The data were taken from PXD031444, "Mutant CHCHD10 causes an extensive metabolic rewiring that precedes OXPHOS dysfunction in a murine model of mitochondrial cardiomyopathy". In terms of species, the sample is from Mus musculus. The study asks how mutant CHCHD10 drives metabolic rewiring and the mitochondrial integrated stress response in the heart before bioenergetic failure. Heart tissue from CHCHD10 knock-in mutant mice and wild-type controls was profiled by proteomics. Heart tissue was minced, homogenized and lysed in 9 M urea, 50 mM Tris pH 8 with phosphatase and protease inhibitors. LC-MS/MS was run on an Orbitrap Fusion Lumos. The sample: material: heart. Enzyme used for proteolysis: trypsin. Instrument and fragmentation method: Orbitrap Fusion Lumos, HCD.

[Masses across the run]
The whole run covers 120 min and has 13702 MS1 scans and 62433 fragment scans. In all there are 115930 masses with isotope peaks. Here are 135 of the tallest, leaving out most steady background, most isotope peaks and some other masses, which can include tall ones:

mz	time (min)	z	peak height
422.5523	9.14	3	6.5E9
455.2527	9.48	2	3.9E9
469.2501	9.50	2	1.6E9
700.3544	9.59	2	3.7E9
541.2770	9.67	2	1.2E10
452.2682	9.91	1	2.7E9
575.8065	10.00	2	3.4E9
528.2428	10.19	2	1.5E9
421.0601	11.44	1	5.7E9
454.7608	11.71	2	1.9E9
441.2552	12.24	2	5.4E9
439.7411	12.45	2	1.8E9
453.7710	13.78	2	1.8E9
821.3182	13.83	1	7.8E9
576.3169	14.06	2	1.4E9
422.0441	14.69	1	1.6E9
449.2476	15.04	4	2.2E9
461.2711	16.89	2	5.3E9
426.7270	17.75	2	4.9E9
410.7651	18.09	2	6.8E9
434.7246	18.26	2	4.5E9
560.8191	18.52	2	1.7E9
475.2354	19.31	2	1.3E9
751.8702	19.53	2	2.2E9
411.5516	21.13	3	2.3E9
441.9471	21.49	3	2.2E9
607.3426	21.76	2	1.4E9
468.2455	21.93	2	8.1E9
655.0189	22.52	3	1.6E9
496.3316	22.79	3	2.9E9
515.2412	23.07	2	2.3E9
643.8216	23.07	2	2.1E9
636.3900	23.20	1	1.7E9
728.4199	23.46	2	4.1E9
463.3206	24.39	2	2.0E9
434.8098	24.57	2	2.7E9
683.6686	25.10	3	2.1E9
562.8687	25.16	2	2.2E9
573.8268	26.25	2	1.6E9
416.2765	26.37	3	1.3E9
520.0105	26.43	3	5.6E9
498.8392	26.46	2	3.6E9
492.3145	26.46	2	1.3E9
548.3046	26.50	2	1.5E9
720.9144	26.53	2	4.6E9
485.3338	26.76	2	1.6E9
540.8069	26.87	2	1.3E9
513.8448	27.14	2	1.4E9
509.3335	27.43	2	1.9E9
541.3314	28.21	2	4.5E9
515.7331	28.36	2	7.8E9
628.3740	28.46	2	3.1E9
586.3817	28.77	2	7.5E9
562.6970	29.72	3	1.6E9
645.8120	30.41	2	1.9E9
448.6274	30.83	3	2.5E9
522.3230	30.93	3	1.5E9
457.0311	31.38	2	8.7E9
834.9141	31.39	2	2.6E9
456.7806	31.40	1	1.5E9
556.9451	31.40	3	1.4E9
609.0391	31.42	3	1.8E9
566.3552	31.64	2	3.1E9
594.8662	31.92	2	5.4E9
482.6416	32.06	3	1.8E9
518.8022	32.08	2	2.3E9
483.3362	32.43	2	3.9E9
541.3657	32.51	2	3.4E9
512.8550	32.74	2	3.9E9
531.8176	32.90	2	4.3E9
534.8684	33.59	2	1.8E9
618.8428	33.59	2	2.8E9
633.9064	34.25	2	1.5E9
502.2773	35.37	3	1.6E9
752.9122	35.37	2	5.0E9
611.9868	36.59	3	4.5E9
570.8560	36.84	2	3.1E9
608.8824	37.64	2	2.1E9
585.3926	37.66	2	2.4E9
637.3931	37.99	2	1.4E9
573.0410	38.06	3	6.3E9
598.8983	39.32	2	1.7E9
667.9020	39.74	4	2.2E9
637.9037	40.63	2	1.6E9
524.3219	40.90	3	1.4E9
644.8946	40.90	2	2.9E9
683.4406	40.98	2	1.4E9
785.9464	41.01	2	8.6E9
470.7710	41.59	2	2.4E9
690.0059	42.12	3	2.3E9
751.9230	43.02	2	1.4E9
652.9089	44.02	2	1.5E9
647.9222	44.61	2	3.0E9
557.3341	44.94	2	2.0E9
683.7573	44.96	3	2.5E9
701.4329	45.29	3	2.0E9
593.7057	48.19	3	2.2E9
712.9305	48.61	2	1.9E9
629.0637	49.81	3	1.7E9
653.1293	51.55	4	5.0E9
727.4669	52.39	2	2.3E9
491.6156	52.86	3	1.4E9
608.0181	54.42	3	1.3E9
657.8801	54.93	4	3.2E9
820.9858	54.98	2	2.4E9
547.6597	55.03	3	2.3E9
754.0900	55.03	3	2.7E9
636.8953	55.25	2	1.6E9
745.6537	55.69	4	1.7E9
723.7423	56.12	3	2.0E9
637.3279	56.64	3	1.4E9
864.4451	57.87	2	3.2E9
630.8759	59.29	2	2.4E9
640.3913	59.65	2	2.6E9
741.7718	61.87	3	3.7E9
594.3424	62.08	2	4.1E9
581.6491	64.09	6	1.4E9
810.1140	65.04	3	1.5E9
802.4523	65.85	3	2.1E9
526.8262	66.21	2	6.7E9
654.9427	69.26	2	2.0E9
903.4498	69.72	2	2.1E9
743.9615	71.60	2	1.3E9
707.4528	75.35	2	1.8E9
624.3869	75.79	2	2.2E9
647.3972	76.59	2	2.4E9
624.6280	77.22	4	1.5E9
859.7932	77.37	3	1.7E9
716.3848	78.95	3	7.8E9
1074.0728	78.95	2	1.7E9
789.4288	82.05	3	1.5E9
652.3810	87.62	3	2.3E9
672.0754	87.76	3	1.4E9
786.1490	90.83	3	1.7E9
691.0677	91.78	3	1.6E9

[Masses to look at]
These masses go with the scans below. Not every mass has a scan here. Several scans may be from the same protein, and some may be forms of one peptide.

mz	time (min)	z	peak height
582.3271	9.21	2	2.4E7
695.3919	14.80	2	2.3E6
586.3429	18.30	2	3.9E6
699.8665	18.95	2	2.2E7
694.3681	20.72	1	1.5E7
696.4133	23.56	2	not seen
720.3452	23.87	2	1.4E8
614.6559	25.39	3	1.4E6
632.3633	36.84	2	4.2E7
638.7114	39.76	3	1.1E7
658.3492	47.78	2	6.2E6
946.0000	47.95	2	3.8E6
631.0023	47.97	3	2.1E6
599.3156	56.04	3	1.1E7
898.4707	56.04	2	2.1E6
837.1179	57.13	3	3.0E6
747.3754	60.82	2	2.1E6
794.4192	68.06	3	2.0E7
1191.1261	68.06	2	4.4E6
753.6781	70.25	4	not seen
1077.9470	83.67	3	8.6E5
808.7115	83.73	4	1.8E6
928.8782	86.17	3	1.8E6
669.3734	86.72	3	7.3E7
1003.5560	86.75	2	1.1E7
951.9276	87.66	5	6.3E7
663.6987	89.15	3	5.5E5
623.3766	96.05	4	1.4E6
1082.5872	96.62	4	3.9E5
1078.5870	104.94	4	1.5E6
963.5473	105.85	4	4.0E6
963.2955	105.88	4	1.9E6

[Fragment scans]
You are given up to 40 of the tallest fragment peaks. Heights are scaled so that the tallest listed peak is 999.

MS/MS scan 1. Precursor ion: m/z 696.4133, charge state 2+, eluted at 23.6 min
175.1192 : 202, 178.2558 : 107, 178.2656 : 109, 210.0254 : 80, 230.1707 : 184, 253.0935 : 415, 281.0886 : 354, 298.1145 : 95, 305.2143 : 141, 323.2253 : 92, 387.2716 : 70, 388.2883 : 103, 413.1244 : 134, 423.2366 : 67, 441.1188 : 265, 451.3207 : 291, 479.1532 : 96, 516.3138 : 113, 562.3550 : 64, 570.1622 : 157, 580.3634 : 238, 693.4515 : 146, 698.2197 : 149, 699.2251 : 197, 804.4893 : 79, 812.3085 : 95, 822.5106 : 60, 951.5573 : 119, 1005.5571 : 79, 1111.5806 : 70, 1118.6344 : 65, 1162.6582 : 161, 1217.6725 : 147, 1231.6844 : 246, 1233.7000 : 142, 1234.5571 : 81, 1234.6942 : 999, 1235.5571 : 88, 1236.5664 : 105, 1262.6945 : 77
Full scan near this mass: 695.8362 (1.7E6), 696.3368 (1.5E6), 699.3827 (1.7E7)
Assignment: K[+304.2071]QSVEEIVR (confidence 0.65); or [+304.2071]-KQSVEEIVR (confidence 0.05)
Same sequence; the site is what is uncertain.
Protein: Phosphoglucomutase-like protein 5 (Pgm5, Q8BZF8), if the peptide is right
Fragment assignments for the leading candidate:
m/z 175.1192: y(1)
m/z 387.2716: y(3)
m/z 516.3138: y(4)
m/z 1005.5571: b(6)
m/z 1118.6344: b(7)
m/z 305.2143: cleaved tag

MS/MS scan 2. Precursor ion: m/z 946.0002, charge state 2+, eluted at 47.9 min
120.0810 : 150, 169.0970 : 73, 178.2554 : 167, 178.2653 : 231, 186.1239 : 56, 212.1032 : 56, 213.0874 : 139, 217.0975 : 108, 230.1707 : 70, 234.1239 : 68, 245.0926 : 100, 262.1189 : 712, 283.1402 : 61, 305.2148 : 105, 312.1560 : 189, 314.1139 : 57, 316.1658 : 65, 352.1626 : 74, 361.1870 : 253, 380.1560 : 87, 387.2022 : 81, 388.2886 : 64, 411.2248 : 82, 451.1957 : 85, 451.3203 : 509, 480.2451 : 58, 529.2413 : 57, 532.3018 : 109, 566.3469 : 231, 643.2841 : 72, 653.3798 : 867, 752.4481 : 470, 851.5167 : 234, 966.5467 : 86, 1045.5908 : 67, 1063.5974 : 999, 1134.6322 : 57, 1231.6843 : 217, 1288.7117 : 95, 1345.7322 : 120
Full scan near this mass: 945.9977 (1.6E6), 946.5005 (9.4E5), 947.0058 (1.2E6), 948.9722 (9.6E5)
Assignment: FNVANGGPAPDVVSDK[+304.2071] (confidence 0.99)
Protein: Phosphoglucomutase-like protein 5 (Pgm5, Q8BZF8)
Fragment assignments:
m/z 451.3203: y(1)
m/z 566.3469: y(2)
m/z 653.3798: y(3)
m/z 752.4481: y(4)
m/z 851.5167: y(5)
m/z 966.5467: y(6)
m/z 1063.5974: y(7)
m/z 1134.6322: y(8)
m/z 1231.6843: y(9)
m/z 1288.7117: y(10)
m/z 1345.7322: y(11)
m/z 262.1189: b(2)
m/z 361.1870: b(3)
m/z 1045.5908: y(7)-H2O
m/z 245.0926: b(2)-NH3
m/z 529.2413: b(5)-NH3
m/z 643.2841: b(7)-NH3
m/z 234.1239: a(2)
m/z 169.0970: int(PA)
m/z 212.1032: int(GGP)
m/z 213.0874: int(PD)
m/z 283.1402: int(GGPA)
m/z 312.1560: int(PDV)
m/z 411.2248: int(PDVV)
m/z 480.2451: int(PAPDV)
m/z 120.0810: immonium F
m/z 305.2148: cleaved tag

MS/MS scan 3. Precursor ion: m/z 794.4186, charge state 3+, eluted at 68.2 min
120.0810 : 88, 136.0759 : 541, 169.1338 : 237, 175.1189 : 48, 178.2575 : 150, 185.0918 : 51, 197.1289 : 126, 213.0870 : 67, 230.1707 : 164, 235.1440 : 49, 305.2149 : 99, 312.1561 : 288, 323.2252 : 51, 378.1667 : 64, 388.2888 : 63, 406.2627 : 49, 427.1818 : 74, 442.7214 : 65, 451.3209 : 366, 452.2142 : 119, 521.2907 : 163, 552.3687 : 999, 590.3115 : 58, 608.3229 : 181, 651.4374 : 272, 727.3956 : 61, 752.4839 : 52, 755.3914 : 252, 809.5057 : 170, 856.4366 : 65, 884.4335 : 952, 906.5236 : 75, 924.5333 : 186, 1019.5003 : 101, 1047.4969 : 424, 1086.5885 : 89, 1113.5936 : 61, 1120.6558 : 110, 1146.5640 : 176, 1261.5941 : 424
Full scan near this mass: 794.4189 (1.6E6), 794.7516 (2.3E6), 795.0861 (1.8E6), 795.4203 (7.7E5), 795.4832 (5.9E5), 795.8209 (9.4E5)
Assignment: [+304.2071]-TDSFEYVDPVDGTVTK[+304.2071] (confidence 0.99)
Protein: Phosphoglucomutase-like protein 5 (Pgm5, Q8BZF8)
Fragment assignments:
m/z 451.3209: y(1)
m/z 552.3687: y(2)
m/z 651.4374: y(3)
m/z 752.4839: y(4)
m/z 809.5057: y(5)
m/z 924.5333: y(6)
m/z 1120.6558: y(8)
m/z 406.2627: b(1)
m/z 521.2907: b(2)
m/z 608.3229: b(3)
m/z 755.3914: b(4)
m/z 884.4335: b(5)
m/z 1047.4969: b(6)
m/z 1146.5640: b(7)
m/z 1261.5941: b(8)
m/z 906.5236: y(6)-H2O
m/z 590.3115: b(3)-H2O
m/z 727.3956: a(4)
m/z 856.4366: a(5)
m/z 1019.5003: a(6)
m/z 169.1338: int(PV-CO)
m/z 185.0918: int(DP-CO)
m/z 197.1289: int(PV)
m/z 213.0870: int(DP)
m/z 312.1561: int(VDP)
m/z 378.1667: int(YVD)
m/z 427.1818: int(DPVD)
m/z 120.0810: immonium F
m/z 136.0759: immonium Y
m/z 305.2149: cleaved tag

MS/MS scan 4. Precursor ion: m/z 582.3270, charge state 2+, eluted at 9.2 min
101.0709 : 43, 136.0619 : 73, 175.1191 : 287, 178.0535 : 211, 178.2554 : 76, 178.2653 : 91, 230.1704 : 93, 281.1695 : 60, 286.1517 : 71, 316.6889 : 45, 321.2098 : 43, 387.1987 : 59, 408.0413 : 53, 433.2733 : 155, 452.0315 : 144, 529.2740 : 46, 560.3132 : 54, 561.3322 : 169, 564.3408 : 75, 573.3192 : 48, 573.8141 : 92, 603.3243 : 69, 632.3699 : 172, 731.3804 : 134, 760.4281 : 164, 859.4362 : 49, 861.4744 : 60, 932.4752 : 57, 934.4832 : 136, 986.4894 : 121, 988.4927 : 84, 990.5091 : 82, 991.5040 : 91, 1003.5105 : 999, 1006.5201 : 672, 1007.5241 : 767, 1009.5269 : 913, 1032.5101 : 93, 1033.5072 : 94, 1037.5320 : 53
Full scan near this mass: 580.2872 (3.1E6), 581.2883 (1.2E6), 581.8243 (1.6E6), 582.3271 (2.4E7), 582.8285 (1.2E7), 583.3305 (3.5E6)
Assignment: [+304.2071]-QQAQTQR (confidence 0.99)
Protein: Beta-taxilin (Txlnb, Q8VBT1)
Fragment assignments:
m/z 175.1191: y(1)
m/z 603.3243: y(5)
m/z 731.3804: y(6)
m/z 433.2733: b(1)
m/z 561.3322: b(2)
m/z 632.3699: b(3)
m/z 760.4281: b(4)
m/z 861.4744: b(5)
m/z 286.1517: y(2)-NH3
m/z 387.1987: y(3)-NH3
m/z 573.3192: p-H2O^2+
m/z 573.8141: p-NH3^2+
m/z 101.0709: immonium Q

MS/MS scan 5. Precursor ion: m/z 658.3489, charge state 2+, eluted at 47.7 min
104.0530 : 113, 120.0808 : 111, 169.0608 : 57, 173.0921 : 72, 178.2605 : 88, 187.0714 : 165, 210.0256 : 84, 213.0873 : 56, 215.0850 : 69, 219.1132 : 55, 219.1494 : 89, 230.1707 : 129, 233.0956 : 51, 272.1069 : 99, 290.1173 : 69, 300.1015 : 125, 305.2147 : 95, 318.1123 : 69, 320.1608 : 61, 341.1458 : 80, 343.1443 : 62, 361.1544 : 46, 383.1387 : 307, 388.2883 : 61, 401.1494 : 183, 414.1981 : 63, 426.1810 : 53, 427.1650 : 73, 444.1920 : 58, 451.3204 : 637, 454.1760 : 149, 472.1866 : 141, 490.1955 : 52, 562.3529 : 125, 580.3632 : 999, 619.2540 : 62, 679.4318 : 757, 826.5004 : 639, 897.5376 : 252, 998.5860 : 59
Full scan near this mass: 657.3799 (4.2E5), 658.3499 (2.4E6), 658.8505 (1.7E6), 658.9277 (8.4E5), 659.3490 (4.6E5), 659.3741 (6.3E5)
Assignment: EGMTAFVEK[+304.2071] (confidence 0.99)
Protein: Enoyl-CoA hydratase, mitochondrial (Echs1, Q8BH95)
Fragment assignments:
m/z 451.3204: y(1)
m/z 580.3632: y(2)
m/z 679.4318: y(3)
m/z 826.5004: y(4)
m/z 897.5376: y(5)
m/z 998.5860: y(6)
m/z 187.0714: b(2)
m/z 318.1123: b(3)
m/z 490.1955: b(5)
m/z 562.3529: y(2)-H2O
m/z 169.0608: b(2)-H2O
m/z 300.1015: b(3)-H2O
m/z 401.1494: b(4)-H2O
m/z 472.1866: b(5)-H2O
m/z 619.2540: b(6)-H2O
m/z 290.1173: a(3)
m/z 173.0921: int(TA)
m/z 215.0850: int(MT-H2O)
m/z 219.1132: int(AF)
m/z 233.0956: int(MT)
m/z 320.1608: int(TAF)
m/z 361.1544: int(GMTA)
m/z 104.0530: immonium M
m/z 120.0808: immonium F
m/z 305.2147: cleaved tag

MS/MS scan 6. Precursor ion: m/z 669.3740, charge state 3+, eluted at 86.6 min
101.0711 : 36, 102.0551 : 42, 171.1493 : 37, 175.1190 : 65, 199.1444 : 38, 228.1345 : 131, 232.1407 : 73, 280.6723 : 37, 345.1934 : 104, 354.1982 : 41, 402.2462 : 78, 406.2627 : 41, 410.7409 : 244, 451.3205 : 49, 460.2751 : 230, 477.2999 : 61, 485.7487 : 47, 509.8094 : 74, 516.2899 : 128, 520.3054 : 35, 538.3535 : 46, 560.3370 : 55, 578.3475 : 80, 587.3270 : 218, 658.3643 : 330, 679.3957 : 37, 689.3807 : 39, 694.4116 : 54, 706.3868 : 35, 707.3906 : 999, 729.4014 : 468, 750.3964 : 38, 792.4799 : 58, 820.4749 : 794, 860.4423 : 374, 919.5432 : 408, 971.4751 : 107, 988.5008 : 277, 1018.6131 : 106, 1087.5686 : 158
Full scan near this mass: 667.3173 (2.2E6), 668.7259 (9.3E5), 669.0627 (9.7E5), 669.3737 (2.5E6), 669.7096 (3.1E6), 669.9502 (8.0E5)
Assignment: [+304.2071]-TATEIVVQMAAANGIGR (confidence 0.99)
Protein: Phosphoglucomutase-like protein 5 (Pgm5, Q8BZF8)
Fragment assignments:
m/z 175.1190: y(1)
m/z 232.1407: y(2)
m/z 402.2462: y(4)
m/z 516.2899: y(5)
m/z 587.3270: y(6)
m/z 658.3643: y(7)
m/z 729.4014: y(8)
m/z 860.4423: y(9)
m/z 988.5008: y(10)
m/z 1087.5686: y(11)
m/z 406.2627: b(1)
m/z 477.2999: b(2)
m/z 578.3475: b(3)
m/z 707.3906: b(4)
m/z 820.4749: b(5)
m/z 919.5432: b(6)
m/z 1018.6131: b(7)
m/z 971.4751: y(10)-NH3
m/z 560.3370: b(3)-H2O
m/z 689.3807: b(4)-H2O
m/z 679.3957: a(4)
m/z 792.4799: a(5)
m/z 171.1493: int(VV-CO)
m/z 199.1444: int(VV)
m/z 228.1345: int(VQ)
m/z 101.0711: immonium Q
m/z 102.0551: immonium E

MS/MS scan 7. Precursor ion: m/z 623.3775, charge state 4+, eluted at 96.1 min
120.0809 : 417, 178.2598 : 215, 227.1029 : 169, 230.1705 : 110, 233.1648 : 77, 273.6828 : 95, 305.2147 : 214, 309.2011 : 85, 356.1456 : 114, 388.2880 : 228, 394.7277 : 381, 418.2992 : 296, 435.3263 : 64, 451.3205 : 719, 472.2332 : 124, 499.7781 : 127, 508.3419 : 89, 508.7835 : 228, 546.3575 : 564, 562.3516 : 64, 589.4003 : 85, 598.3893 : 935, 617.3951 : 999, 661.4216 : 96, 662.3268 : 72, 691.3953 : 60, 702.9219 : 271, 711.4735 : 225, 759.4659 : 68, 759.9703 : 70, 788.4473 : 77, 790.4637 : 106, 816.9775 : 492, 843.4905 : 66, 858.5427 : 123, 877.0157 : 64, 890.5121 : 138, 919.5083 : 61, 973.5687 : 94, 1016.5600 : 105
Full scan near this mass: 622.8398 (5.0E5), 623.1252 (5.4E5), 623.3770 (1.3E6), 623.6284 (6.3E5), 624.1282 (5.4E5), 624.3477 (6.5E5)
Assignment: [+304.2071]-LQAPEEK[+304.2071]LDFLFK[+304.2071] (confidence 0.99)
Protein: Beta-taxilin (Txlnb, Q8VBT1)
Fragment assignments:
m/z 451.3205: y(1)
m/z 598.3893: y(2)
m/z 711.4735: y(3)
m/z 858.5427: y(4)
m/z 973.5687: y(5)
m/z 418.2992: b(1)
m/z 546.3575: b(2)
m/z 617.3951: b(3)
m/z 843.4905: b(5)
m/z 702.9219: b(7)^2+
m/z 759.4659: b(8)^2+
m/z 816.9775: b(9)^2+
m/z 890.5121: b(10)^2+
m/z 589.4003: a(3)
m/z 227.1029: int(PE)
m/z 356.1456: int(PEE)
m/z 562.3516: int(EK[+304.2071])
m/z 661.4216: int(K[+304.2071]LD)
m/z 691.3953: int(EEK[+304.2071])
m/z 788.4473: int(PEEK[+304.2071])
m/z 790.4637: int(EK[+304.2071]LD)
m/z 1016.5600: int(PEEK[+304.2071]LD)
m/z 120.0809: immonium F
m/z 305.2147: cleaved tag
m/z 759.9703: b(8)^2+ isotope

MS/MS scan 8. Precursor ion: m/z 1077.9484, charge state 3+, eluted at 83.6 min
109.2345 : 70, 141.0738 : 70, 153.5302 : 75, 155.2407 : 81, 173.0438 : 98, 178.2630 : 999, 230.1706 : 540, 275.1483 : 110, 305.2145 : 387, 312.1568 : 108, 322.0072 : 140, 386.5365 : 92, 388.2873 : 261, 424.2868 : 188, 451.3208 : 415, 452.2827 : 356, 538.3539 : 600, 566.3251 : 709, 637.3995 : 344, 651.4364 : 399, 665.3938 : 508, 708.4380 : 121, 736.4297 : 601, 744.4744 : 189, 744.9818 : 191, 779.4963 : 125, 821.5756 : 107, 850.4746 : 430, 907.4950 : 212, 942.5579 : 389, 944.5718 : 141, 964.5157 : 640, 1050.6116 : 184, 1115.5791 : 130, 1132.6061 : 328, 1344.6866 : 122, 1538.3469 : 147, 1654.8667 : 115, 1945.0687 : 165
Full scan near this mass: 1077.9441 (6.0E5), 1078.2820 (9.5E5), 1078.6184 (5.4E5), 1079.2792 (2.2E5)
Assignment: [+304.2071]-FNVANGGPAPDVVSDK[+304.2071]IYQISK[+304.2071] (confidence 0.99)
Protein: Phosphoglucomutase-like protein 5 (Pgm5, Q8BZF8)
Fragment assignments:
m/z 451.3208: y(1)
m/z 538.3539: y(2)
m/z 651.4364: y(3)
m/z 779.4963: y(4)
m/z 942.5579: y(5)
m/z 744.4744: y(7)^2+
m/z 944.5718: y(11)^2+
m/z 1050.6116: y(13)^2+
m/z 452.2827: b(1)
m/z 566.3251: b(2)
m/z 665.3938: b(3)
m/z 736.4297: b(4)
m/z 850.4746: b(5)
m/z 907.4950: b(6)
m/z 964.5157: b(7)
m/z 1132.6061: b(9)
m/z 1344.6866: b(11)
m/z 1115.5791: b(9)-NH3
m/z 424.2868: a(1)
m/z 637.3995: a(3)
m/z 708.4380: a(4)
m/z 312.1568: int(PDV)
m/z 305.2145: cleaved tag
m/z 744.9818: y(7)^2+ isotope

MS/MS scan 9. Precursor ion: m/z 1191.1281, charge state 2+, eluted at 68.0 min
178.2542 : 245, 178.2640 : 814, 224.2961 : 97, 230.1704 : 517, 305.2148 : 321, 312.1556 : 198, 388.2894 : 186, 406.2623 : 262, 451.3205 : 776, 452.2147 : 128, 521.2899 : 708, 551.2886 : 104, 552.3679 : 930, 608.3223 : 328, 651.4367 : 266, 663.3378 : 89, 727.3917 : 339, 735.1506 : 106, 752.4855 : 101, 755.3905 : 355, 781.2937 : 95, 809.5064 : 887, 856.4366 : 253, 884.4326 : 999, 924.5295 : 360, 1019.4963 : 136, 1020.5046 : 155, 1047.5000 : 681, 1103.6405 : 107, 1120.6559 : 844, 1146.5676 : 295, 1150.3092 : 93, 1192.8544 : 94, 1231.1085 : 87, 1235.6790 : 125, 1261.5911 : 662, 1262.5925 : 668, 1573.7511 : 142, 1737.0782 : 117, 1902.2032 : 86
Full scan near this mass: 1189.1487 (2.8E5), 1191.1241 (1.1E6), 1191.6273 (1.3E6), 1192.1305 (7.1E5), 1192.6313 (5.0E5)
The same neutral mass as scan 3, at another charge and at about the same time. Shared peaks include that scan's b(8), y(1), y(2), y(3), y(4), y(5), y(6) and y(8).
Assignment: [+304.2071]-TDSFEYVDPVDGTVTK[+304.2071] (confidence 0.99)
Protein: Phosphoglucomutase-like protein 5 (Pgm5, Q8BZF8)
Fragment assignments:
m/z 451.3205: y(1)
m/z 552.3679: y(2)
m/z 651.4367: y(3)
m/z 752.4855: y(4)
m/z 809.5064: y(5)
m/z 924.5295: y(6)
m/z 1120.6559: y(8)
m/z 1235.6790: y(9)
m/z 406.2623: b(1)
m/z 521.2899: b(2)
m/z 608.3223: b(3)
m/z 755.3905: b(4)
m/z 884.4326: b(5)
m/z 1047.5000: b(6)
m/z 1146.5676: b(7)
m/z 1261.5911: b(8)
m/z 727.3917: a(4)
m/z 856.4366: a(5)
m/z 1019.4963: a(6)
m/z 312.1556: int(VDP)
m/z 305.2148: cleaved tag
m/z 1020.5046: a(6) isotope
m/z 1262.5925: b(8) isotope

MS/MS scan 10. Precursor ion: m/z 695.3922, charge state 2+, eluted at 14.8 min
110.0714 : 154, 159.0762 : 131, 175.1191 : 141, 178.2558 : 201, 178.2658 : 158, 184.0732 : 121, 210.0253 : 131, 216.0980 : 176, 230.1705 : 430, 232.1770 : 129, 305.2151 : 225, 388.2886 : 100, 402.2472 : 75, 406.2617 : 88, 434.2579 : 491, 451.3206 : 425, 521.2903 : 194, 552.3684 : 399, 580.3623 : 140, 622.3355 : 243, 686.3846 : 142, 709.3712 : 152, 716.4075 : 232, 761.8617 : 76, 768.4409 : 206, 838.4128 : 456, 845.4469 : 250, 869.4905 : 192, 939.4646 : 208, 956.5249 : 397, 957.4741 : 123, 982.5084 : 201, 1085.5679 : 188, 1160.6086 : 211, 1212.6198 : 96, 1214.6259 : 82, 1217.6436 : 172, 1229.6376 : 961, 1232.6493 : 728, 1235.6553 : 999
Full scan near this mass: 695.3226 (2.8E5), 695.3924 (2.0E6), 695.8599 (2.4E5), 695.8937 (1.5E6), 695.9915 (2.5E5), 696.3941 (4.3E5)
Assignment: [+304.2071]-ESTSETK[+304.2071] (confidence 0.99)
Protein: Beta-taxilin (Txlnb, Q8VBT1)
Fragment assignments:
m/z 451.3206: y(1)
m/z 552.3684: y(2)
m/z 768.4409: y(4)
m/z 869.4905: y(5)
m/z 956.5249: y(6)
m/z 434.2579: b(1)
m/z 521.2903: b(2)
m/z 622.3355: b(3)
m/z 709.3712: b(4)
m/z 838.4128: b(5)
m/z 939.4646: b(6)
m/z 406.2617: a(1)
m/z 686.3846: p-H2O^2+
m/z 305.2151: cleaved tag

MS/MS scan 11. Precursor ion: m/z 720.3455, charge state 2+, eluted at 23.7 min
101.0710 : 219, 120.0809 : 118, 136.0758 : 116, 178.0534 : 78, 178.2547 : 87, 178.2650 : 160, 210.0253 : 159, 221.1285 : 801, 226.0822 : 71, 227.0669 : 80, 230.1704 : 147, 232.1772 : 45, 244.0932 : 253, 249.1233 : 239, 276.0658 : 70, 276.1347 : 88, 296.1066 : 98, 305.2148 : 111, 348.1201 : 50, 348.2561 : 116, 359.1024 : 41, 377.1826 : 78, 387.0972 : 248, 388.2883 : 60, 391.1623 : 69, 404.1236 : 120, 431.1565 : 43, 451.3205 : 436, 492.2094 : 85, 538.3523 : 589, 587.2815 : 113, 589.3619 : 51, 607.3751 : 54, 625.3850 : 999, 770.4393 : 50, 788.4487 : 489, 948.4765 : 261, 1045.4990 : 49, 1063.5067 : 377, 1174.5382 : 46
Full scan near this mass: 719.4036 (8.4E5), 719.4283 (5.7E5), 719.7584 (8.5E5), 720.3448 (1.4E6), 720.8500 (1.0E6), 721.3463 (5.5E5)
Assignment: TFQDC[+57.0215]YSSK[+304.2071] (confidence 0.99)
Protein: Enoyl-CoA hydratase, mitochondrial (Echs1, Q8BH95)
Fragment assignments:
m/z 451.3205: y(1)
m/z 538.3523: y(2)
m/z 625.3850: y(3)
m/z 788.4487: y(4)
m/z 948.4765: y(5)
m/z 1063.5067: y(6)
m/z 249.1233: b(2)
m/z 377.1826: b(3)
m/z 492.2094: b(4)
m/z 607.3751: y(3)-H2O
m/z 770.4393: y(4)-H2O
m/z 1045.4990: y(6)-H2O
m/z 1174.5382: y(7)-NH3
m/z 587.2815: y(7)-H2O^2+
m/z 221.1285: a(2)
m/z 244.0932: int(QD)
m/z 276.0658: int(DC[+57.0215])
m/z 276.1347: int(FQ)
m/z 391.1623: int(FQD)
m/z 404.1236: int(QDC[+57.0215])
m/z 101.0710: immonium Q
m/z 120.0809: immonium F
m/z 136.0758: immonium Y
m/z 305.2148: cleaved tag

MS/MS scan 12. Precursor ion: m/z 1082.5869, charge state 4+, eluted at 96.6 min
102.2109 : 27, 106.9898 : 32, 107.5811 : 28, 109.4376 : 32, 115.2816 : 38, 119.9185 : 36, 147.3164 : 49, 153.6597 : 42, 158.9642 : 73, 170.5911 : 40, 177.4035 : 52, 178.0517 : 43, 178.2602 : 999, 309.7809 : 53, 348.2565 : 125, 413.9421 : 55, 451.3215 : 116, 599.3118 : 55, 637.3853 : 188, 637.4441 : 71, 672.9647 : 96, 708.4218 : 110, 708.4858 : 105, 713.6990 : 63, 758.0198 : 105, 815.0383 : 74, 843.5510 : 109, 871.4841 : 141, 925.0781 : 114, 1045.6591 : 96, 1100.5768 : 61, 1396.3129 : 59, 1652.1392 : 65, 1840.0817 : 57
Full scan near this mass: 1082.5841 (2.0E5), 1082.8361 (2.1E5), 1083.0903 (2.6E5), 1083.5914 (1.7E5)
Assignment: VK[+304.2071]K[+304.2071]PVIAAVNGYALGGGC[+57.0215]ELAM[+15.9949]MC[+57.0215]DIIYAGEK[+304.2071] (confidence 0.45); or VK[+304.2071]K[+304.2071]PVIAAVNGYALGGGC[+57.0215]ELAMM[+15.9949]C[+57.0215]DIIYAGEK[+304.2071] (confidence 0.45)
Same sequence; the site is what is uncertain.
Protein: Enoyl-CoA hydratase, mitochondrial (Echs1, Q8BH95)
Fragment assignments for the leading candidate:
m/z 451.3215: y(1)
m/z 637.3853: y(3)
m/z 708.4218: y(4)
m/z 871.4841: y(5)
m/z 637.4441: b(6)^2+
m/z 672.9647: b(7)^2+
m/z 708.4858: b(8)^2+
m/z 758.0198: b(9)^2+
m/z 815.0383: b(10)^2+
m/z 843.5510: b(11)^2+
m/z 925.0781: b(12)^2+
m/z 1045.6591: b(15)^2+

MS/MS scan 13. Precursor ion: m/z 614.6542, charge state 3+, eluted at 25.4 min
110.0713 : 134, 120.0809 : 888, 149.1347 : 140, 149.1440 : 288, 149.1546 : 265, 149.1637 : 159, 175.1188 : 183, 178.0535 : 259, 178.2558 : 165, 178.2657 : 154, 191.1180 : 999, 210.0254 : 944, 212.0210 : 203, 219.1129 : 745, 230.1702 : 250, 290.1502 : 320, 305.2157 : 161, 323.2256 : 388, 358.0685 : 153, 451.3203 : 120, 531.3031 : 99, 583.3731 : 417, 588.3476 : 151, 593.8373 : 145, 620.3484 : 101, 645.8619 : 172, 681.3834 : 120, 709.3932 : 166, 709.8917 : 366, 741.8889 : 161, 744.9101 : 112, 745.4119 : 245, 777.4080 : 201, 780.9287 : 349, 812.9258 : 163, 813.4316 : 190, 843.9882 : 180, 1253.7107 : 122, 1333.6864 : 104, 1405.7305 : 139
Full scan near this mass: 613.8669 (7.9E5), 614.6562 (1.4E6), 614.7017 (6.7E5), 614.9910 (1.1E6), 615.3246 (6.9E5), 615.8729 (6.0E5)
Assignment: no reliable match

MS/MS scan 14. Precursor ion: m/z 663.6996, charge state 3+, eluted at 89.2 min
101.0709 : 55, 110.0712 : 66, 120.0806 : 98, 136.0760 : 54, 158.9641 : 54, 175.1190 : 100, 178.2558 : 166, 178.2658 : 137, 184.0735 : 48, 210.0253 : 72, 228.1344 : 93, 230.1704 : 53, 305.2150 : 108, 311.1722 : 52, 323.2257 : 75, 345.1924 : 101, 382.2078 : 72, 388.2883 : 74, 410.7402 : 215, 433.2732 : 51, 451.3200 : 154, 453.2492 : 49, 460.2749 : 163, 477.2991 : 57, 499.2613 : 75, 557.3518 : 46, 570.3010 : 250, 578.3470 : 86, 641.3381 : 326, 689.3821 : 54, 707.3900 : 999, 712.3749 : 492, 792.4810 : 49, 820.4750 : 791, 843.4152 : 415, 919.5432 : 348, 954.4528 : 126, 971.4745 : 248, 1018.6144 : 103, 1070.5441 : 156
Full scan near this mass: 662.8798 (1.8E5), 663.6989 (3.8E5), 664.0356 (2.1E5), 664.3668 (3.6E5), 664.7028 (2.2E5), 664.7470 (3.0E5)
Relative to scan 6, this peptide measures about 17.02 Da lighter. Shared peaks include that scan's b(2), b(3), b(4), b(5), b(6), b(7) and y(1). Moved by the same mass: scan 6's y(5) to 499.2613, y(6) to 570.3010, y(7) to 641.3381, y(8) to 712.3749, y(9) to 843.4152.
Assignment: [+304.2071]-TATEIVVQMAAAN[-17.0265]GIGR (confidence 0.65)
Protein: Phosphoglucomutase-like protein 5 (Pgm5, Q8BZF8), if the peptide is right
Fragment assignments:
m/z 175.1190: y(1)
m/z 499.2613: y(5)
m/z 570.3010: y(6)
m/z 641.3381: y(7)
m/z 712.3749: y(8)
m/z 843.4152: y(9)
m/z 971.4745: y(10)
m/z 1070.5441: y(11)
m/z 477.2991: b(2)
m/z 578.3470: b(3)
m/z 707.3900: b(4)
m/z 820.4750: b(5)
m/z 919.5432: b(6)
m/z 1018.6144: b(7)
m/z 954.4528: y(10)-NH3
m/z 689.3821: b(4)-H2O
m/z 792.4810: a(5)
m/z 228.1344: int(VQ)
m/z 101.0709: immonium Q
m/z 305.2150: cleaved tag

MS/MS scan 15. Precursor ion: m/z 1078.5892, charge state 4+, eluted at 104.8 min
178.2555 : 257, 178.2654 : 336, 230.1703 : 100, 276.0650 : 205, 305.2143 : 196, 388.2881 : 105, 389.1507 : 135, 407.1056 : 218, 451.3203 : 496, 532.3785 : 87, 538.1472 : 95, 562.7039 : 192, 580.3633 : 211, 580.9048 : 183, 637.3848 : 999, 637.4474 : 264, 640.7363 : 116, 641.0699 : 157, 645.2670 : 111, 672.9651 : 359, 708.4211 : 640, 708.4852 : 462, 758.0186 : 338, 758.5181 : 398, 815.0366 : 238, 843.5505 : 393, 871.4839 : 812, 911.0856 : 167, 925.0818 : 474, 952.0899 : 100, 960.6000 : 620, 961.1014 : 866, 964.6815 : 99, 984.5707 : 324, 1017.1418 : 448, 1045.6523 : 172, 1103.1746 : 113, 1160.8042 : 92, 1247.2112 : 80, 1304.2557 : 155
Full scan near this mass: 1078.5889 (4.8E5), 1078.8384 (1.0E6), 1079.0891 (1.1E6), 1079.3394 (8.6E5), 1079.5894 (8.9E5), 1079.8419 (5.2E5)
Assignment: VK[+304.2071]K[+304.2071]PVIAAVNGYALGGGC[+57.0215]ELAMMC[+57.0215]DIIYAGEK[+304.2071] (confidence 0.99)
Protein: Enoyl-CoA hydratase, mitochondrial (Echs1, Q8BH95)
Fragment assignments:
m/z 451.3203: y(1)
m/z 580.3633: y(2)
m/z 637.3848: y(3)
m/z 708.4211: y(4)
m/z 871.4839: y(5)
m/z 984.5707: y(6)
m/z 532.3785: b(2)
m/z 964.6815: b(3)
m/z 1160.8042: b(5)
m/z 580.9048: b(5)^2+
m/z 637.4474: b(6)^2+
m/z 672.9651: b(7)^2+
m/z 708.4852: b(8)^2+
m/z 758.0186: b(9)^2+
m/z 815.0366: b(10)^2+
m/z 843.5505: b(11)^2+
m/z 562.7039: b(11)^3+
m/z 925.0818: b(12)^2+
m/z 960.6000: b(13)^2+
m/z 640.7363: b(13)^3+
m/z 1017.1418: b(14)^2+
m/z 1045.6523: b(15)^2+
m/z 1247.2112: b(19)^2+
m/z 952.0899: b(13)-NH3^2+
m/z 276.0650: int(C[+57.0215]D)
m/z 389.1507: int(C[+57.0215]DI)
m/z 407.1056: int(MC[+57.0215]D)
m/z 538.1472: int(MMC[+57.0215]D)
m/z 305.2143: cleaved tag
m/z 641.0699: b(13)^3+ isotope
m/z 758.5181: b(9)^2+ isotope
m/z 961.1014: b(13)^2+ isotope

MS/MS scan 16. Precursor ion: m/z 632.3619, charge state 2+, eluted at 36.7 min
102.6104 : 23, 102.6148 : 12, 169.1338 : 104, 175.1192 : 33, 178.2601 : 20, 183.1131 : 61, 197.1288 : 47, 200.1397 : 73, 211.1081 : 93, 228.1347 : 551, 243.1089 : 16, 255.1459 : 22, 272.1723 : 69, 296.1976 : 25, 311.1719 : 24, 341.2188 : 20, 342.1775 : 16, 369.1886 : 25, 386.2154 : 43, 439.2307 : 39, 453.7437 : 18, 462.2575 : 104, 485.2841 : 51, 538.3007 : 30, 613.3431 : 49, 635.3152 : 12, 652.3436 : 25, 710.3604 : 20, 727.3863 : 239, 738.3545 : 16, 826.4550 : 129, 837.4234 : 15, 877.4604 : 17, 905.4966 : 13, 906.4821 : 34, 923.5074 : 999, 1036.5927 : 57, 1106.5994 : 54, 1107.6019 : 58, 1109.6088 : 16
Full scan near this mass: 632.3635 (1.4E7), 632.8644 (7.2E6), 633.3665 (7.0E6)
Assignment: [+304.2071]-QSVEEIVR (confidence 0.90)
Protein: Phosphoglucomutase-like protein 5 (Pgm5, Q8BZF8)
Fragment assignments:
m/z 175.1192: y(1)
m/z 877.4604: b(5)
m/z 727.3863: y(6)-NH3

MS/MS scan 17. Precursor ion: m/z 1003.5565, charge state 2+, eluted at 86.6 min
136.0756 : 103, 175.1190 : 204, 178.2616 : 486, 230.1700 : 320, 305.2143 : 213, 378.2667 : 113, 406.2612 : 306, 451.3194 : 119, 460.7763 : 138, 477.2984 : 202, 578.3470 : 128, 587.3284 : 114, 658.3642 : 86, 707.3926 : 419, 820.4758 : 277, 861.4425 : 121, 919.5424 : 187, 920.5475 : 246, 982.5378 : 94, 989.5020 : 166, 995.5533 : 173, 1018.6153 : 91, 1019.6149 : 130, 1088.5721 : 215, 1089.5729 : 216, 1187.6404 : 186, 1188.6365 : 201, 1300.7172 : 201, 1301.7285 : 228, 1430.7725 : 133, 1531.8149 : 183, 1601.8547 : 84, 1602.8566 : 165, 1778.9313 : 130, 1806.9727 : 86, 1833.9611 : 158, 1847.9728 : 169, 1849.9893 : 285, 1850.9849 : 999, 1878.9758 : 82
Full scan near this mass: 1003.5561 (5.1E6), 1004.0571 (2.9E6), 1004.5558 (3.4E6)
The same neutral mass as scan 6, at another charge and at about the same time. Recurring here: that scan's b(3), b(4), b(5), b(6), b(7), y(1), y(6) and y(7).
Assignment: [+304.2071]-TATEIVVQMAAANGIGR (confidence 0.99)
Protein: Phosphoglucomutase-like protein 5 (Pgm5, Q8BZF8)
Fragment assignments:
m/z 175.1190: y(1)
m/z 587.3284: y(6)
m/z 658.3642: y(7)
m/z 406.2612: b(1)
m/z 477.2984: b(2)
m/z 578.3470: b(3)
m/z 707.3926: b(4)
m/z 820.4758: b(5)
m/z 919.5424: b(6)
m/z 1018.6153: b(7)
m/z 378.2667: a(1)
m/z 305.2143: cleaved tag

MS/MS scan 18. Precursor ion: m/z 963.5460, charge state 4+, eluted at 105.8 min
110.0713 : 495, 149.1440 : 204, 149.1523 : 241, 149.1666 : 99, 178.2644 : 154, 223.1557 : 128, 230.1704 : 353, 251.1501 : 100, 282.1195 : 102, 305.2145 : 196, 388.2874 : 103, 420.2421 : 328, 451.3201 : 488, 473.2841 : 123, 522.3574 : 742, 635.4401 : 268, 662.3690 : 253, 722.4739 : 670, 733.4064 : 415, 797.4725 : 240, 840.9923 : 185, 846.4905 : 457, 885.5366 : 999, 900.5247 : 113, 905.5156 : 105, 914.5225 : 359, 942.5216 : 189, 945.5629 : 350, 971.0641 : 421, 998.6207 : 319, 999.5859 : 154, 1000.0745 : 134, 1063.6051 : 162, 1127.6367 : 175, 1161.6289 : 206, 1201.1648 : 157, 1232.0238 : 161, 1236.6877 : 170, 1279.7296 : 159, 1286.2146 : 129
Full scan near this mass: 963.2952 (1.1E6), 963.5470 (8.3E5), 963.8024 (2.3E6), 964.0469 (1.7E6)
Assignment: [+304.2071]-DLEALVTDK[+304.2071]SFIGQQFAVGSHIYSIAK[+304.2071] isolated at M+1 (confidence 0.99)
Protein: Phosphoglucomutase-like protein 5 (Pgm5, Q8BZF8)
Fragment assignments:
m/z 451.3201: y(1)
m/z 522.3574: y(2)
m/z 635.4401: y(3)
m/z 722.4739: y(4)
m/z 885.5366: y(5)
m/z 998.6207: y(6)
m/z 1279.7296: y(9)
m/z 420.2421: b(1)
m/z 662.3690: b(3)
m/z 733.4064: b(4)
m/z 846.4905: b(5)
m/z 945.5629: b(6)
m/z 1161.6289: b(8)
m/z 797.4725: b(9)^2+
m/z 840.9923: b(10)^2+
m/z 914.5225: b(11)^2+
m/z 971.0641: b(12)^2+
m/z 1063.6051: b(14)^2+
m/z 1127.6367: b(15)^2+
m/z 1201.1648: b(16)^2+
m/z 1236.6877: b(17)^2+
m/z 1286.2146: b(18)^2+
m/z 905.5156: b(11)-H2O^2+
m/z 223.1557: int(HI-CO)
m/z 251.1501: int(HI)
m/z 282.1195: int(GSH)
m/z 110.0713: immonium H
m/z 305.2145: cleaved tag

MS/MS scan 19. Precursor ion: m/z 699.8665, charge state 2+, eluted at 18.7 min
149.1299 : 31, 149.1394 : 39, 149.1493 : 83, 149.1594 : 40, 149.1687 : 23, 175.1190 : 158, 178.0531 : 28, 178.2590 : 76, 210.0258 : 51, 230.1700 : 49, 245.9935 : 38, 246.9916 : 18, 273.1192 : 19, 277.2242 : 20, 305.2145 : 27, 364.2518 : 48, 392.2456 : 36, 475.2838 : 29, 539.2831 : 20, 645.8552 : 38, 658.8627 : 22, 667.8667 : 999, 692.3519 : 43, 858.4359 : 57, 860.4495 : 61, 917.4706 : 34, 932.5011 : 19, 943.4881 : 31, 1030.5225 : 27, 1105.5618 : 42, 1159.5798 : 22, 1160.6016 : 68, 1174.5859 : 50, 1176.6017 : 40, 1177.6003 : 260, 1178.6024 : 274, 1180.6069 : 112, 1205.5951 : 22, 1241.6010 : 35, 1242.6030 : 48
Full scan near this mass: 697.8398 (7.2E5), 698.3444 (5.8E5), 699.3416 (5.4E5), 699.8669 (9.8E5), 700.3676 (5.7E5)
Assignment: [+304.2071]-SM[+15.9949]PTSTALDR (confidence 0.90)
Protein: Phosphoglucomutase-like protein 5 (Pgm5, Q8BZF8)
Fragment assignments:
m/z 175.1190: y(1)
m/z 860.4495: y(8)
m/z 392.2456: b(1)
m/z 539.2831: b(2)
m/z 273.1192: y(2)-NH3
m/z 943.4881: y(9)-CH4SO
m/z 475.2838: b(2)-CH4SO
m/z 932.5011: b(7)-CH4SO
m/z 364.2518: a(1)
m/z 667.8667: p-CH4SO^2+
m/z 305.2145: cleaved tag

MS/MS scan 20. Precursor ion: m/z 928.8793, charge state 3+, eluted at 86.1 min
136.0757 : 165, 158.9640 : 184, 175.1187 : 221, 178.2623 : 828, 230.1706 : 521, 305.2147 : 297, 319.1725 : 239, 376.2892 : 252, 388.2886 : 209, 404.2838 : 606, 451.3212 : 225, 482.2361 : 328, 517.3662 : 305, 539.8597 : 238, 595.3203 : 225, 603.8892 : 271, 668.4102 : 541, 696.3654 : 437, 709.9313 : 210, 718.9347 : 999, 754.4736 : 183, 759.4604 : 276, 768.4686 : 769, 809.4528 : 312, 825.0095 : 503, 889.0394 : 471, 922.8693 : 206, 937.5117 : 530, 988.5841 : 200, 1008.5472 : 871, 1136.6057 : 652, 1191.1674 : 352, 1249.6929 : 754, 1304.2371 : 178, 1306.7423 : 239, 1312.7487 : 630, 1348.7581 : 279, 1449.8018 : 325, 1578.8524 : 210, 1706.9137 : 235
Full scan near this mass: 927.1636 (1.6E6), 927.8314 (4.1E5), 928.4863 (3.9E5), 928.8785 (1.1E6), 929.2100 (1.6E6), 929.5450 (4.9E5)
Assignment: [+304.2071]-VLK[+304.2071]EQETVLQAQLTLYSGR (confidence 0.99)
Protein: Beta-taxilin (Txlnb, Q8VBT1)
Fragment assignments:
m/z 175.1187: y(1)
m/z 319.1725: y(3)
m/z 482.2361: y(4)
m/z 595.3203: y(5)
m/z 696.3654: y(6)
m/z 809.4528: y(7)
m/z 937.5117: y(8)
m/z 1008.5472: y(9)
m/z 1136.6057: y(10)
m/z 1249.6929: y(11)
m/z 1348.7581: y(12)
m/z 1449.8018: y(13)
m/z 1578.8524: y(14)
m/z 1706.9137: y(15)
m/z 1191.1674: y(18)^2+
m/z 404.2838: b(1)
m/z 517.3662: b(2)
m/z 539.8597: b(4)^2+
m/z 603.8892: b(5)^2+
m/z 668.4102: b(6)^2+
m/z 718.9347: b(7)^2+
m/z 768.4686: b(8)^2+
m/z 825.0095: b(9)^2+
m/z 889.0394: b(10)^2+
m/z 988.5841: b(12)^2+
m/z 709.9313: b(7)-H2O^2+
m/z 759.4604: b(8)-H2O^2+
m/z 376.2892: a(1)
m/z 922.8693: p-H2O^3+
m/z 136.0757: immonium Y
m/z 305.2147: cleaved tag

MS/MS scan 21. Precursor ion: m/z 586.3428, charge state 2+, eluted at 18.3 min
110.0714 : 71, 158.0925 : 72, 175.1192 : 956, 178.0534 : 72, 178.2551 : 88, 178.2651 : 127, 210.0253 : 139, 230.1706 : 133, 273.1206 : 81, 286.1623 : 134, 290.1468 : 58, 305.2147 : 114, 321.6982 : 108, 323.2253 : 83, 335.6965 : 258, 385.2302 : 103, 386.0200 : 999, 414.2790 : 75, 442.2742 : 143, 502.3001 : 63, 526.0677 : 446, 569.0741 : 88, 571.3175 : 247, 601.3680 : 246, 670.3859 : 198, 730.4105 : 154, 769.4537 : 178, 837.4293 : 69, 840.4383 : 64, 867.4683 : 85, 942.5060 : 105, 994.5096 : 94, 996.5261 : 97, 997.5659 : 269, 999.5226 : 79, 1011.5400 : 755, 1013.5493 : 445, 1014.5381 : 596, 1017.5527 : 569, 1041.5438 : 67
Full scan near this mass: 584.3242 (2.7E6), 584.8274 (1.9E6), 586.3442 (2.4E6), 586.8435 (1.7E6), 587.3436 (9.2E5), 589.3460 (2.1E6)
Assignment: [+304.2071]-HEVVLDR (confidence 0.99)
Protein: Tripartite motif-containing protein 54 (Trim54, Q9ERP3) (or a close relative)
Fragment assignments:
m/z 175.1192: y(1)
m/z 290.1468: y(2)
m/z 502.3001: y(4)
m/z 601.3680: y(5)
m/z 730.4105: y(6)
m/z 442.2742: b(1)
m/z 571.3175: b(2)
m/z 670.3859: b(3)
m/z 769.4537: b(4)
m/z 385.2302: b(4)^2+
m/z 997.5659: b(6)
m/z 158.0925: y(1)-NH3
m/z 273.1206: y(2)-NH3
m/z 414.2790: a(1)
m/z 110.0714: immonium H
m/z 305.2147: cleaved tag

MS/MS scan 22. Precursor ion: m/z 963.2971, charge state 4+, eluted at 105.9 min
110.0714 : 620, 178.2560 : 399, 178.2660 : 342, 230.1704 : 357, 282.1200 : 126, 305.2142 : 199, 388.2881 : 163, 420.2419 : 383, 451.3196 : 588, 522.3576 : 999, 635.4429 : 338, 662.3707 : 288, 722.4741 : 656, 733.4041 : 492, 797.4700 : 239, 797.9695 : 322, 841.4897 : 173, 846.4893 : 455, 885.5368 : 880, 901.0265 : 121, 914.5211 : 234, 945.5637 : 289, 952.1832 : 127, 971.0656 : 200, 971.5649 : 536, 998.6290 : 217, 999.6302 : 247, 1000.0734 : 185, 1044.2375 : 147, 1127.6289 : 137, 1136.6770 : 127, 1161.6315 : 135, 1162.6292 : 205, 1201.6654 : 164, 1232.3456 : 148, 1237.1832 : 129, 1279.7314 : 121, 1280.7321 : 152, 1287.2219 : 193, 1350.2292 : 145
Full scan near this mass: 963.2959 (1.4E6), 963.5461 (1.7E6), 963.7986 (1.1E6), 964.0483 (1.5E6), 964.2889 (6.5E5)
Assignment: [+304.2071]-DLEALVTDK[+304.2071]SFIGQQFAVGSHIYSIAK[+304.2071] (confidence 0.99)
Protein: Phosphoglucomutase-like protein 5 (Pgm5, Q8BZF8)
Fragment assignments:
m/z 451.3196: y(1)
m/z 522.3576: y(2)
m/z 635.4429: y(3)
m/z 722.4741: y(4)
m/z 885.5368: y(5)
m/z 998.6290: y(6)
m/z 1279.7314: y(9)
m/z 420.2419: b(1)
m/z 662.3707: b(3)
m/z 733.4041: b(4)
m/z 846.4893: b(5)
m/z 945.5637: b(6)
m/z 1161.6315: b(8)
m/z 797.4700: b(9)^2+
m/z 914.5211: b(11)^2+
m/z 971.0656: b(12)^2+
m/z 1127.6289: b(15)^2+
m/z 282.1200: int(GSH)
m/z 110.0714: immonium H
m/z 305.2142: cleaved tag
m/z 797.9695: b(9)^2+ isotope
m/z 999.6302: y(6) isotope
m/z 1280.7321: y(9) isotope

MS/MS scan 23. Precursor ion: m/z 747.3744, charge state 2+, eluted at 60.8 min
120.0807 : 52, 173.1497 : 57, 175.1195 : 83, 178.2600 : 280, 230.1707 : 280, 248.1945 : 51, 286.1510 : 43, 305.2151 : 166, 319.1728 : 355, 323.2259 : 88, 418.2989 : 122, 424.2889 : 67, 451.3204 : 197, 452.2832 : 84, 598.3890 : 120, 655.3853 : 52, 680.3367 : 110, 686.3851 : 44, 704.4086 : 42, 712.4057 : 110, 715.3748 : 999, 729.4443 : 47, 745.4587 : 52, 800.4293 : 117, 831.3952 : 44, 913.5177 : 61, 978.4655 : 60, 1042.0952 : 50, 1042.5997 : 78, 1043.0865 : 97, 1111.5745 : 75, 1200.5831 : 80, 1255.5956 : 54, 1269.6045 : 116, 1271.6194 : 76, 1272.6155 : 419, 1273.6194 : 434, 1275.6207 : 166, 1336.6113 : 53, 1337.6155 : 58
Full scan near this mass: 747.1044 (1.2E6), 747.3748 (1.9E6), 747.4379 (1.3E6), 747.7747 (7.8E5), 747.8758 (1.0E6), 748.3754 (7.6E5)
Assignment: [+304.2071]-FFSNLM[+15.9949]DSGR (confidence 0.99)
Protein: Phosphoglucomutase-like protein 5 (Pgm5, Q8BZF8)
Fragment assignments:
m/z 175.1195: y(1)
m/z 319.1728: y(3)
m/z 452.2832: b(1)
m/z 686.3851: b(3)
m/z 800.4293: b(4)
m/z 913.5177: b(5)
m/z 831.3952: y(8)-CH4SO
m/z 978.4655: y(9)-CH4SO
m/z 1111.5745: b(7)-CH4SO
m/z 424.2889: a(1)
m/z 715.3748: p-CH4SO^2+
m/z 120.0807: immonium F
m/z 305.2151: cleaved tag

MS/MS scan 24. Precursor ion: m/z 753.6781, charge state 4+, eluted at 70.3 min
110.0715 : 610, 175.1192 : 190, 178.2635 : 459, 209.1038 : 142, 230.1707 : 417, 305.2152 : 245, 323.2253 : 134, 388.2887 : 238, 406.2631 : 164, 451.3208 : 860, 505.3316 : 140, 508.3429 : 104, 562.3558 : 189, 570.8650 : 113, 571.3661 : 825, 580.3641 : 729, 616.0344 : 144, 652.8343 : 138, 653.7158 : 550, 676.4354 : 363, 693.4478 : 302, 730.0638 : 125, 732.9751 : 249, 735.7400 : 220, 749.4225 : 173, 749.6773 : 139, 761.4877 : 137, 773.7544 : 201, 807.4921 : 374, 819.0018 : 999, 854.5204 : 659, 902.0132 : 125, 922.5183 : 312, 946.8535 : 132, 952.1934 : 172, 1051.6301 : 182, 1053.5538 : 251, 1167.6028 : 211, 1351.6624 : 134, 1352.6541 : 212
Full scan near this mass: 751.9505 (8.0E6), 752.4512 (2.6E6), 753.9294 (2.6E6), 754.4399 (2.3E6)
Assignment: [+304.2071]-TVGFK[+304.2071]PLLGDAHNMDNLEK[+304.2071] (confidence 0.99)
Protein: Tripartite motif-containing protein 54 (Trim54, Q9ERP3)
Fragment assignments:
m/z 451.3208: y(1)
m/z 580.3641: y(2)
m/z 693.4478: y(3)
m/z 807.4921: y(4)
m/z 922.5183: y(5)
m/z 1053.5538: y(6)
m/z 1167.6028: y(7)
m/z 652.8343: y(8)^2+
m/z 406.2631: b(1)
m/z 505.3316: b(2)
m/z 562.3558: b(3)
m/z 571.3661: b(5)^2+
m/z 676.4354: b(7)^2+
m/z 732.9751: b(8)^2+
m/z 761.4877: b(9)^2+
m/z 819.0018: b(10)^2+
m/z 854.5204: b(11)^2+
m/z 653.7158: b(13)^3+
m/z 735.7400: b(15)^3+
m/z 773.7544: b(16)^3+
m/z 749.4225: p-NH3^4+
m/z 209.1038: int(AH)
m/z 110.0715: immonium H
m/z 305.2152: cleaved tag
m/z 749.6773: p-NH3^4+ isotope

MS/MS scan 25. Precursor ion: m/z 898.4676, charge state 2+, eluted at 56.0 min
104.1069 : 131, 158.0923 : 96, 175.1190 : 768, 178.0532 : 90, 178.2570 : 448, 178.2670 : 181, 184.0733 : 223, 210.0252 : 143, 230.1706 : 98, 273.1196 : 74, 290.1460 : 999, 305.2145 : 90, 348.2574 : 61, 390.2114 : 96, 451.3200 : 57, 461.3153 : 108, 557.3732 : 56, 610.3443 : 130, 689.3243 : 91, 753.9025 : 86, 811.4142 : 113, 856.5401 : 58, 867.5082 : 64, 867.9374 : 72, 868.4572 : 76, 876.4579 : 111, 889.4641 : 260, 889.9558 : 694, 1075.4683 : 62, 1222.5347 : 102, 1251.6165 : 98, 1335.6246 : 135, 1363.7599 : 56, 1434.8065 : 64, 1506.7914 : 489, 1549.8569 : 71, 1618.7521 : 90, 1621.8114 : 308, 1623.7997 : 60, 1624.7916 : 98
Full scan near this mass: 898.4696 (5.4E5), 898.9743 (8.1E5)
Assignment: [+304.2071]-RLFYSTFATDDR (confidence 0.98)
Protein: Enoyl-CoA hydratase, mitochondrial (Echs1, Q8BH95)
Fragment assignments:
m/z 175.1190: y(1)
m/z 290.1460: y(2)
m/z 1075.4683: y(9)
m/z 1222.5347: y(10)
m/z 1335.6246: y(11)
m/z 461.3153: b(1)
m/z 610.3443: b(7)^2+
m/z 1506.7914: b(10)
m/z 753.9025: b(10)^2+
m/z 1621.8114: b(11)
m/z 811.4142: b(11)^2+
m/z 158.0923: y(1)-NH3
m/z 273.1196: y(2)-NH3
m/z 557.3732: b(2)-NH3
m/z 867.5082: b(4)-NH3
m/z 889.4641: p-H2O^2+
m/z 889.9558: p-NH3^2+
m/z 305.2145: cleaved tag

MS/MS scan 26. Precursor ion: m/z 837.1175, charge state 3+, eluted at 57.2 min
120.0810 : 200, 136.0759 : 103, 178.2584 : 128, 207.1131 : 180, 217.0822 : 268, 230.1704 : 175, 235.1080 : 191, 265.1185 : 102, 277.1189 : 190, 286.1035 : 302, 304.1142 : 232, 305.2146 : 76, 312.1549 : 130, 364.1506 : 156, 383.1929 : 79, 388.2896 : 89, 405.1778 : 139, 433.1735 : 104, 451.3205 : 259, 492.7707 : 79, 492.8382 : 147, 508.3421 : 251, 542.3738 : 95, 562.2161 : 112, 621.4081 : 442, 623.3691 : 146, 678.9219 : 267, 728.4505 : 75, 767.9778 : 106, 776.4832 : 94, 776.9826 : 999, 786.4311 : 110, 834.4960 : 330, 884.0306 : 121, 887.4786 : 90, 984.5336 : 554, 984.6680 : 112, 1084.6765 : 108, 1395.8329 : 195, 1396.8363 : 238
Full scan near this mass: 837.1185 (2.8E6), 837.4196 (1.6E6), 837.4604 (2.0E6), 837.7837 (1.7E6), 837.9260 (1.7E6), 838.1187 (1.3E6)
Assignment: TDSFEYVDPVDGTVTK[+304.2071]K[+304.2071] (confidence 0.99)
Protein: Phosphoglucomutase-like protein 5 (Pgm5, Q8BZF8)
Fragment assignments:
m/z 451.3205: y(1)
m/z 984.6680: y(3)
m/z 492.8382: y(3)^2+
m/z 542.3738: y(4)^2+
m/z 621.4081: y(6)^2+
m/z 678.9219: y(7)^2+
m/z 728.4505: y(8)^2+
m/z 776.9826: y(9)^2+
m/z 834.4960: y(10)^2+
m/z 884.0306: y(11)^2+
m/z 217.0822: b(2)
m/z 304.1142: b(3)
m/z 767.9778: y(9)-H2O^2+
m/z 286.1035: b(3)-H2O
m/z 433.1735: b(4)-H2O
m/z 562.2161: b(5)-H2O
m/z 207.1131: int(SF-CO)
m/z 235.1080: int(SF)
m/z 277.1189: int(FE)
m/z 312.1549: int(VDP)
m/z 364.1506: int(SFE)
m/z 120.0810: immonium F
m/z 136.0759: immonium Y
m/z 305.2146: cleaved tag

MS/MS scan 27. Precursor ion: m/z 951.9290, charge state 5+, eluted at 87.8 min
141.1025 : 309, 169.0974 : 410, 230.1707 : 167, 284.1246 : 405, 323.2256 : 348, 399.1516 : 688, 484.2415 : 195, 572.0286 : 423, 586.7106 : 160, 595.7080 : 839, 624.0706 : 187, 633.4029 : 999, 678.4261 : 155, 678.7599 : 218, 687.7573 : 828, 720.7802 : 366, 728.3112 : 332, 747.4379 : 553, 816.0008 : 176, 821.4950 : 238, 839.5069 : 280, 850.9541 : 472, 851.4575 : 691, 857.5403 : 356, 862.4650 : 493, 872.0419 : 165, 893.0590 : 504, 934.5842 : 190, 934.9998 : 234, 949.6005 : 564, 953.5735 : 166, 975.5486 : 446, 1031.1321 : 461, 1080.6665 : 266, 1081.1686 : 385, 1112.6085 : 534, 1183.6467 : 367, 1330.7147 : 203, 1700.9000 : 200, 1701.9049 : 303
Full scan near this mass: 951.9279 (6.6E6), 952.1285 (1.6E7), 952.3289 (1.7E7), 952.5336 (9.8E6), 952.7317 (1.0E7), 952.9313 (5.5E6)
Assignment: none found

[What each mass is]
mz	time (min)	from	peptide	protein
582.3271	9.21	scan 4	[+304.2071]-QQAQTQR	Txlnb
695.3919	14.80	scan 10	[+304.2071]-ESTSETK[+304.2071]	Txlnb
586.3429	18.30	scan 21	[+304.2071]-HEVVLDR	Trim54 (or a close relative)
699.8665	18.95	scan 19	[+304.2071]-SM[+15.9949]PTSTALDR	Pgm5
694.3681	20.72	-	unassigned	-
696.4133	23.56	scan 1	K[+304.2071]QSVEEIVR (uncertain)	Pgm5, if the peptide is right
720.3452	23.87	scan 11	TFQDC[+57.0215]YSSK[+304.2071]	Echs1
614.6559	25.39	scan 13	unassigned	-
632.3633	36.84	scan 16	[+304.2071]-QSVEEIVR	Pgm5
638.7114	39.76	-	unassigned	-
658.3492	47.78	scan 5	EGMTAFVEK[+304.2071]	Echs1
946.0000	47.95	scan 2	FNVANGGPAPDVVSDK[+304.2071]	Pgm5
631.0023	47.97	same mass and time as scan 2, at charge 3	FNVANGGPAPDVVSDK[+304.2071]	Pgm5
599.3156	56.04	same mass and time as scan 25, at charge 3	[+304.2071]-RLFYSTFATDDR	Echs1
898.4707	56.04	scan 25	[+304.2071]-RLFYSTFATDDR	Echs1
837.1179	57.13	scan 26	TDSFEYVDPVDGTVTK[+304.2071]K[+304.2071]	Pgm5
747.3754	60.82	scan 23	[+304.2071]-FFSNLM[+15.9949]DSGR	Pgm5
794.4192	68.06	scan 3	[+304.2071]-TDSFEYVDPVDGTVTK[+304.2071]	Pgm5
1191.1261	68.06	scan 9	[+304.2071]-TDSFEYVDPVDGTVTK[+304.2071]	Pgm5
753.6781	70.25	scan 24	[+304.2071]-TVGFK[+304.2071]PLLGDAHNMDNLEK[+304.2071]	Trim54
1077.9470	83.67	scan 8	[+304.2071]-FNVANGGPAPDVVSDK[+304.2071]IYQISK[+304.2071]	Pgm5
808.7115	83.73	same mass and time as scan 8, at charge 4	[+304.2071]-FNVANGGPAPDVVSDK[+304.2071]IYQISK[+304.2071]	Pgm5
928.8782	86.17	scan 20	[+304.2071]-VLK[+304.2071]EQETVLQAQLTLYSGR	Txlnb
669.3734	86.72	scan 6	[+304.2071]-TATEIVVQMAAANGIGR	Pgm5
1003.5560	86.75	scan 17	[+304.2071]-TATEIVVQMAAANGIGR	Pgm5
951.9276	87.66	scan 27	unassigned	-
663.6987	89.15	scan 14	[+304.2071]-TATEIVVQMAAAN[-17.0265]GIGR (uncertain)	Pgm5, if the peptide is right
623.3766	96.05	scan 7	[+304.2071]-LQAPEEK[+304.2071]LDFLFK[+304.2071]	Txlnb
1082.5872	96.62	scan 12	VK[+304.2071]K[+304.2071]PVIAAVNGYALGGGC[+57.0215]ELAM[+15.9949]MC[+57.0215]DIIYAGEK[+304.2071] (site uncertain)	Echs1
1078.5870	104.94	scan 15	VK[+304.2071]K[+304.2071]PVIAAVNGYALGGGC[+57.0215]ELAMMC[+57.0215]DIIYAGEK[+304.2071]	Echs1
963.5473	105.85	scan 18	[+304.2071]-DLEALVTDK[+304.2071]SFIGQQFAVGSHIYSIAK[+304.2071] isolated at M+1	Pgm5
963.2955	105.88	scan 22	[+304.2071]-DLEALVTDK[+304.2071]SFIGQQFAVGSHIYSIAK[+304.2071]	Pgm5

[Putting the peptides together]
- Scans 2, 3, 6, 8, 9, 16, 17, 18, 19, 22, 23 and 26: 9 peptides of Phosphoglucomutase-like protein 5 (Pgm5, Q8BZF8). These scans cover residues 74-90, 136-157, 339-348, 366-375, 412-419 and 449-492 of its 567 residues. Scans 1 and 14 may belong here too.
- Scans 4, 7, 10 and 20: 4 peptides of Beta-taxilin (Txlnb, Q8VBT1). These scans cover residues 83-89, 158-170, 192-198 and 351-369 of its 685 residues.
- Scans 5, 11, 12, 15 and 25: 4 peptides of Enoyl-CoA hydratase, mitochondrial (Echs1, Q8BH95). These scans cover residues 107-115, 126-157, 261-272 and 274-282 of its 290 residues.
- Scans 21 and 24: 2 peptides of Tripartite motif-containing protein 54 (Trim54, Q9ERP3). These scans cover residues 4-22 and 83-89 of its 366 residues. 1 of the peptides could also come from a close relative.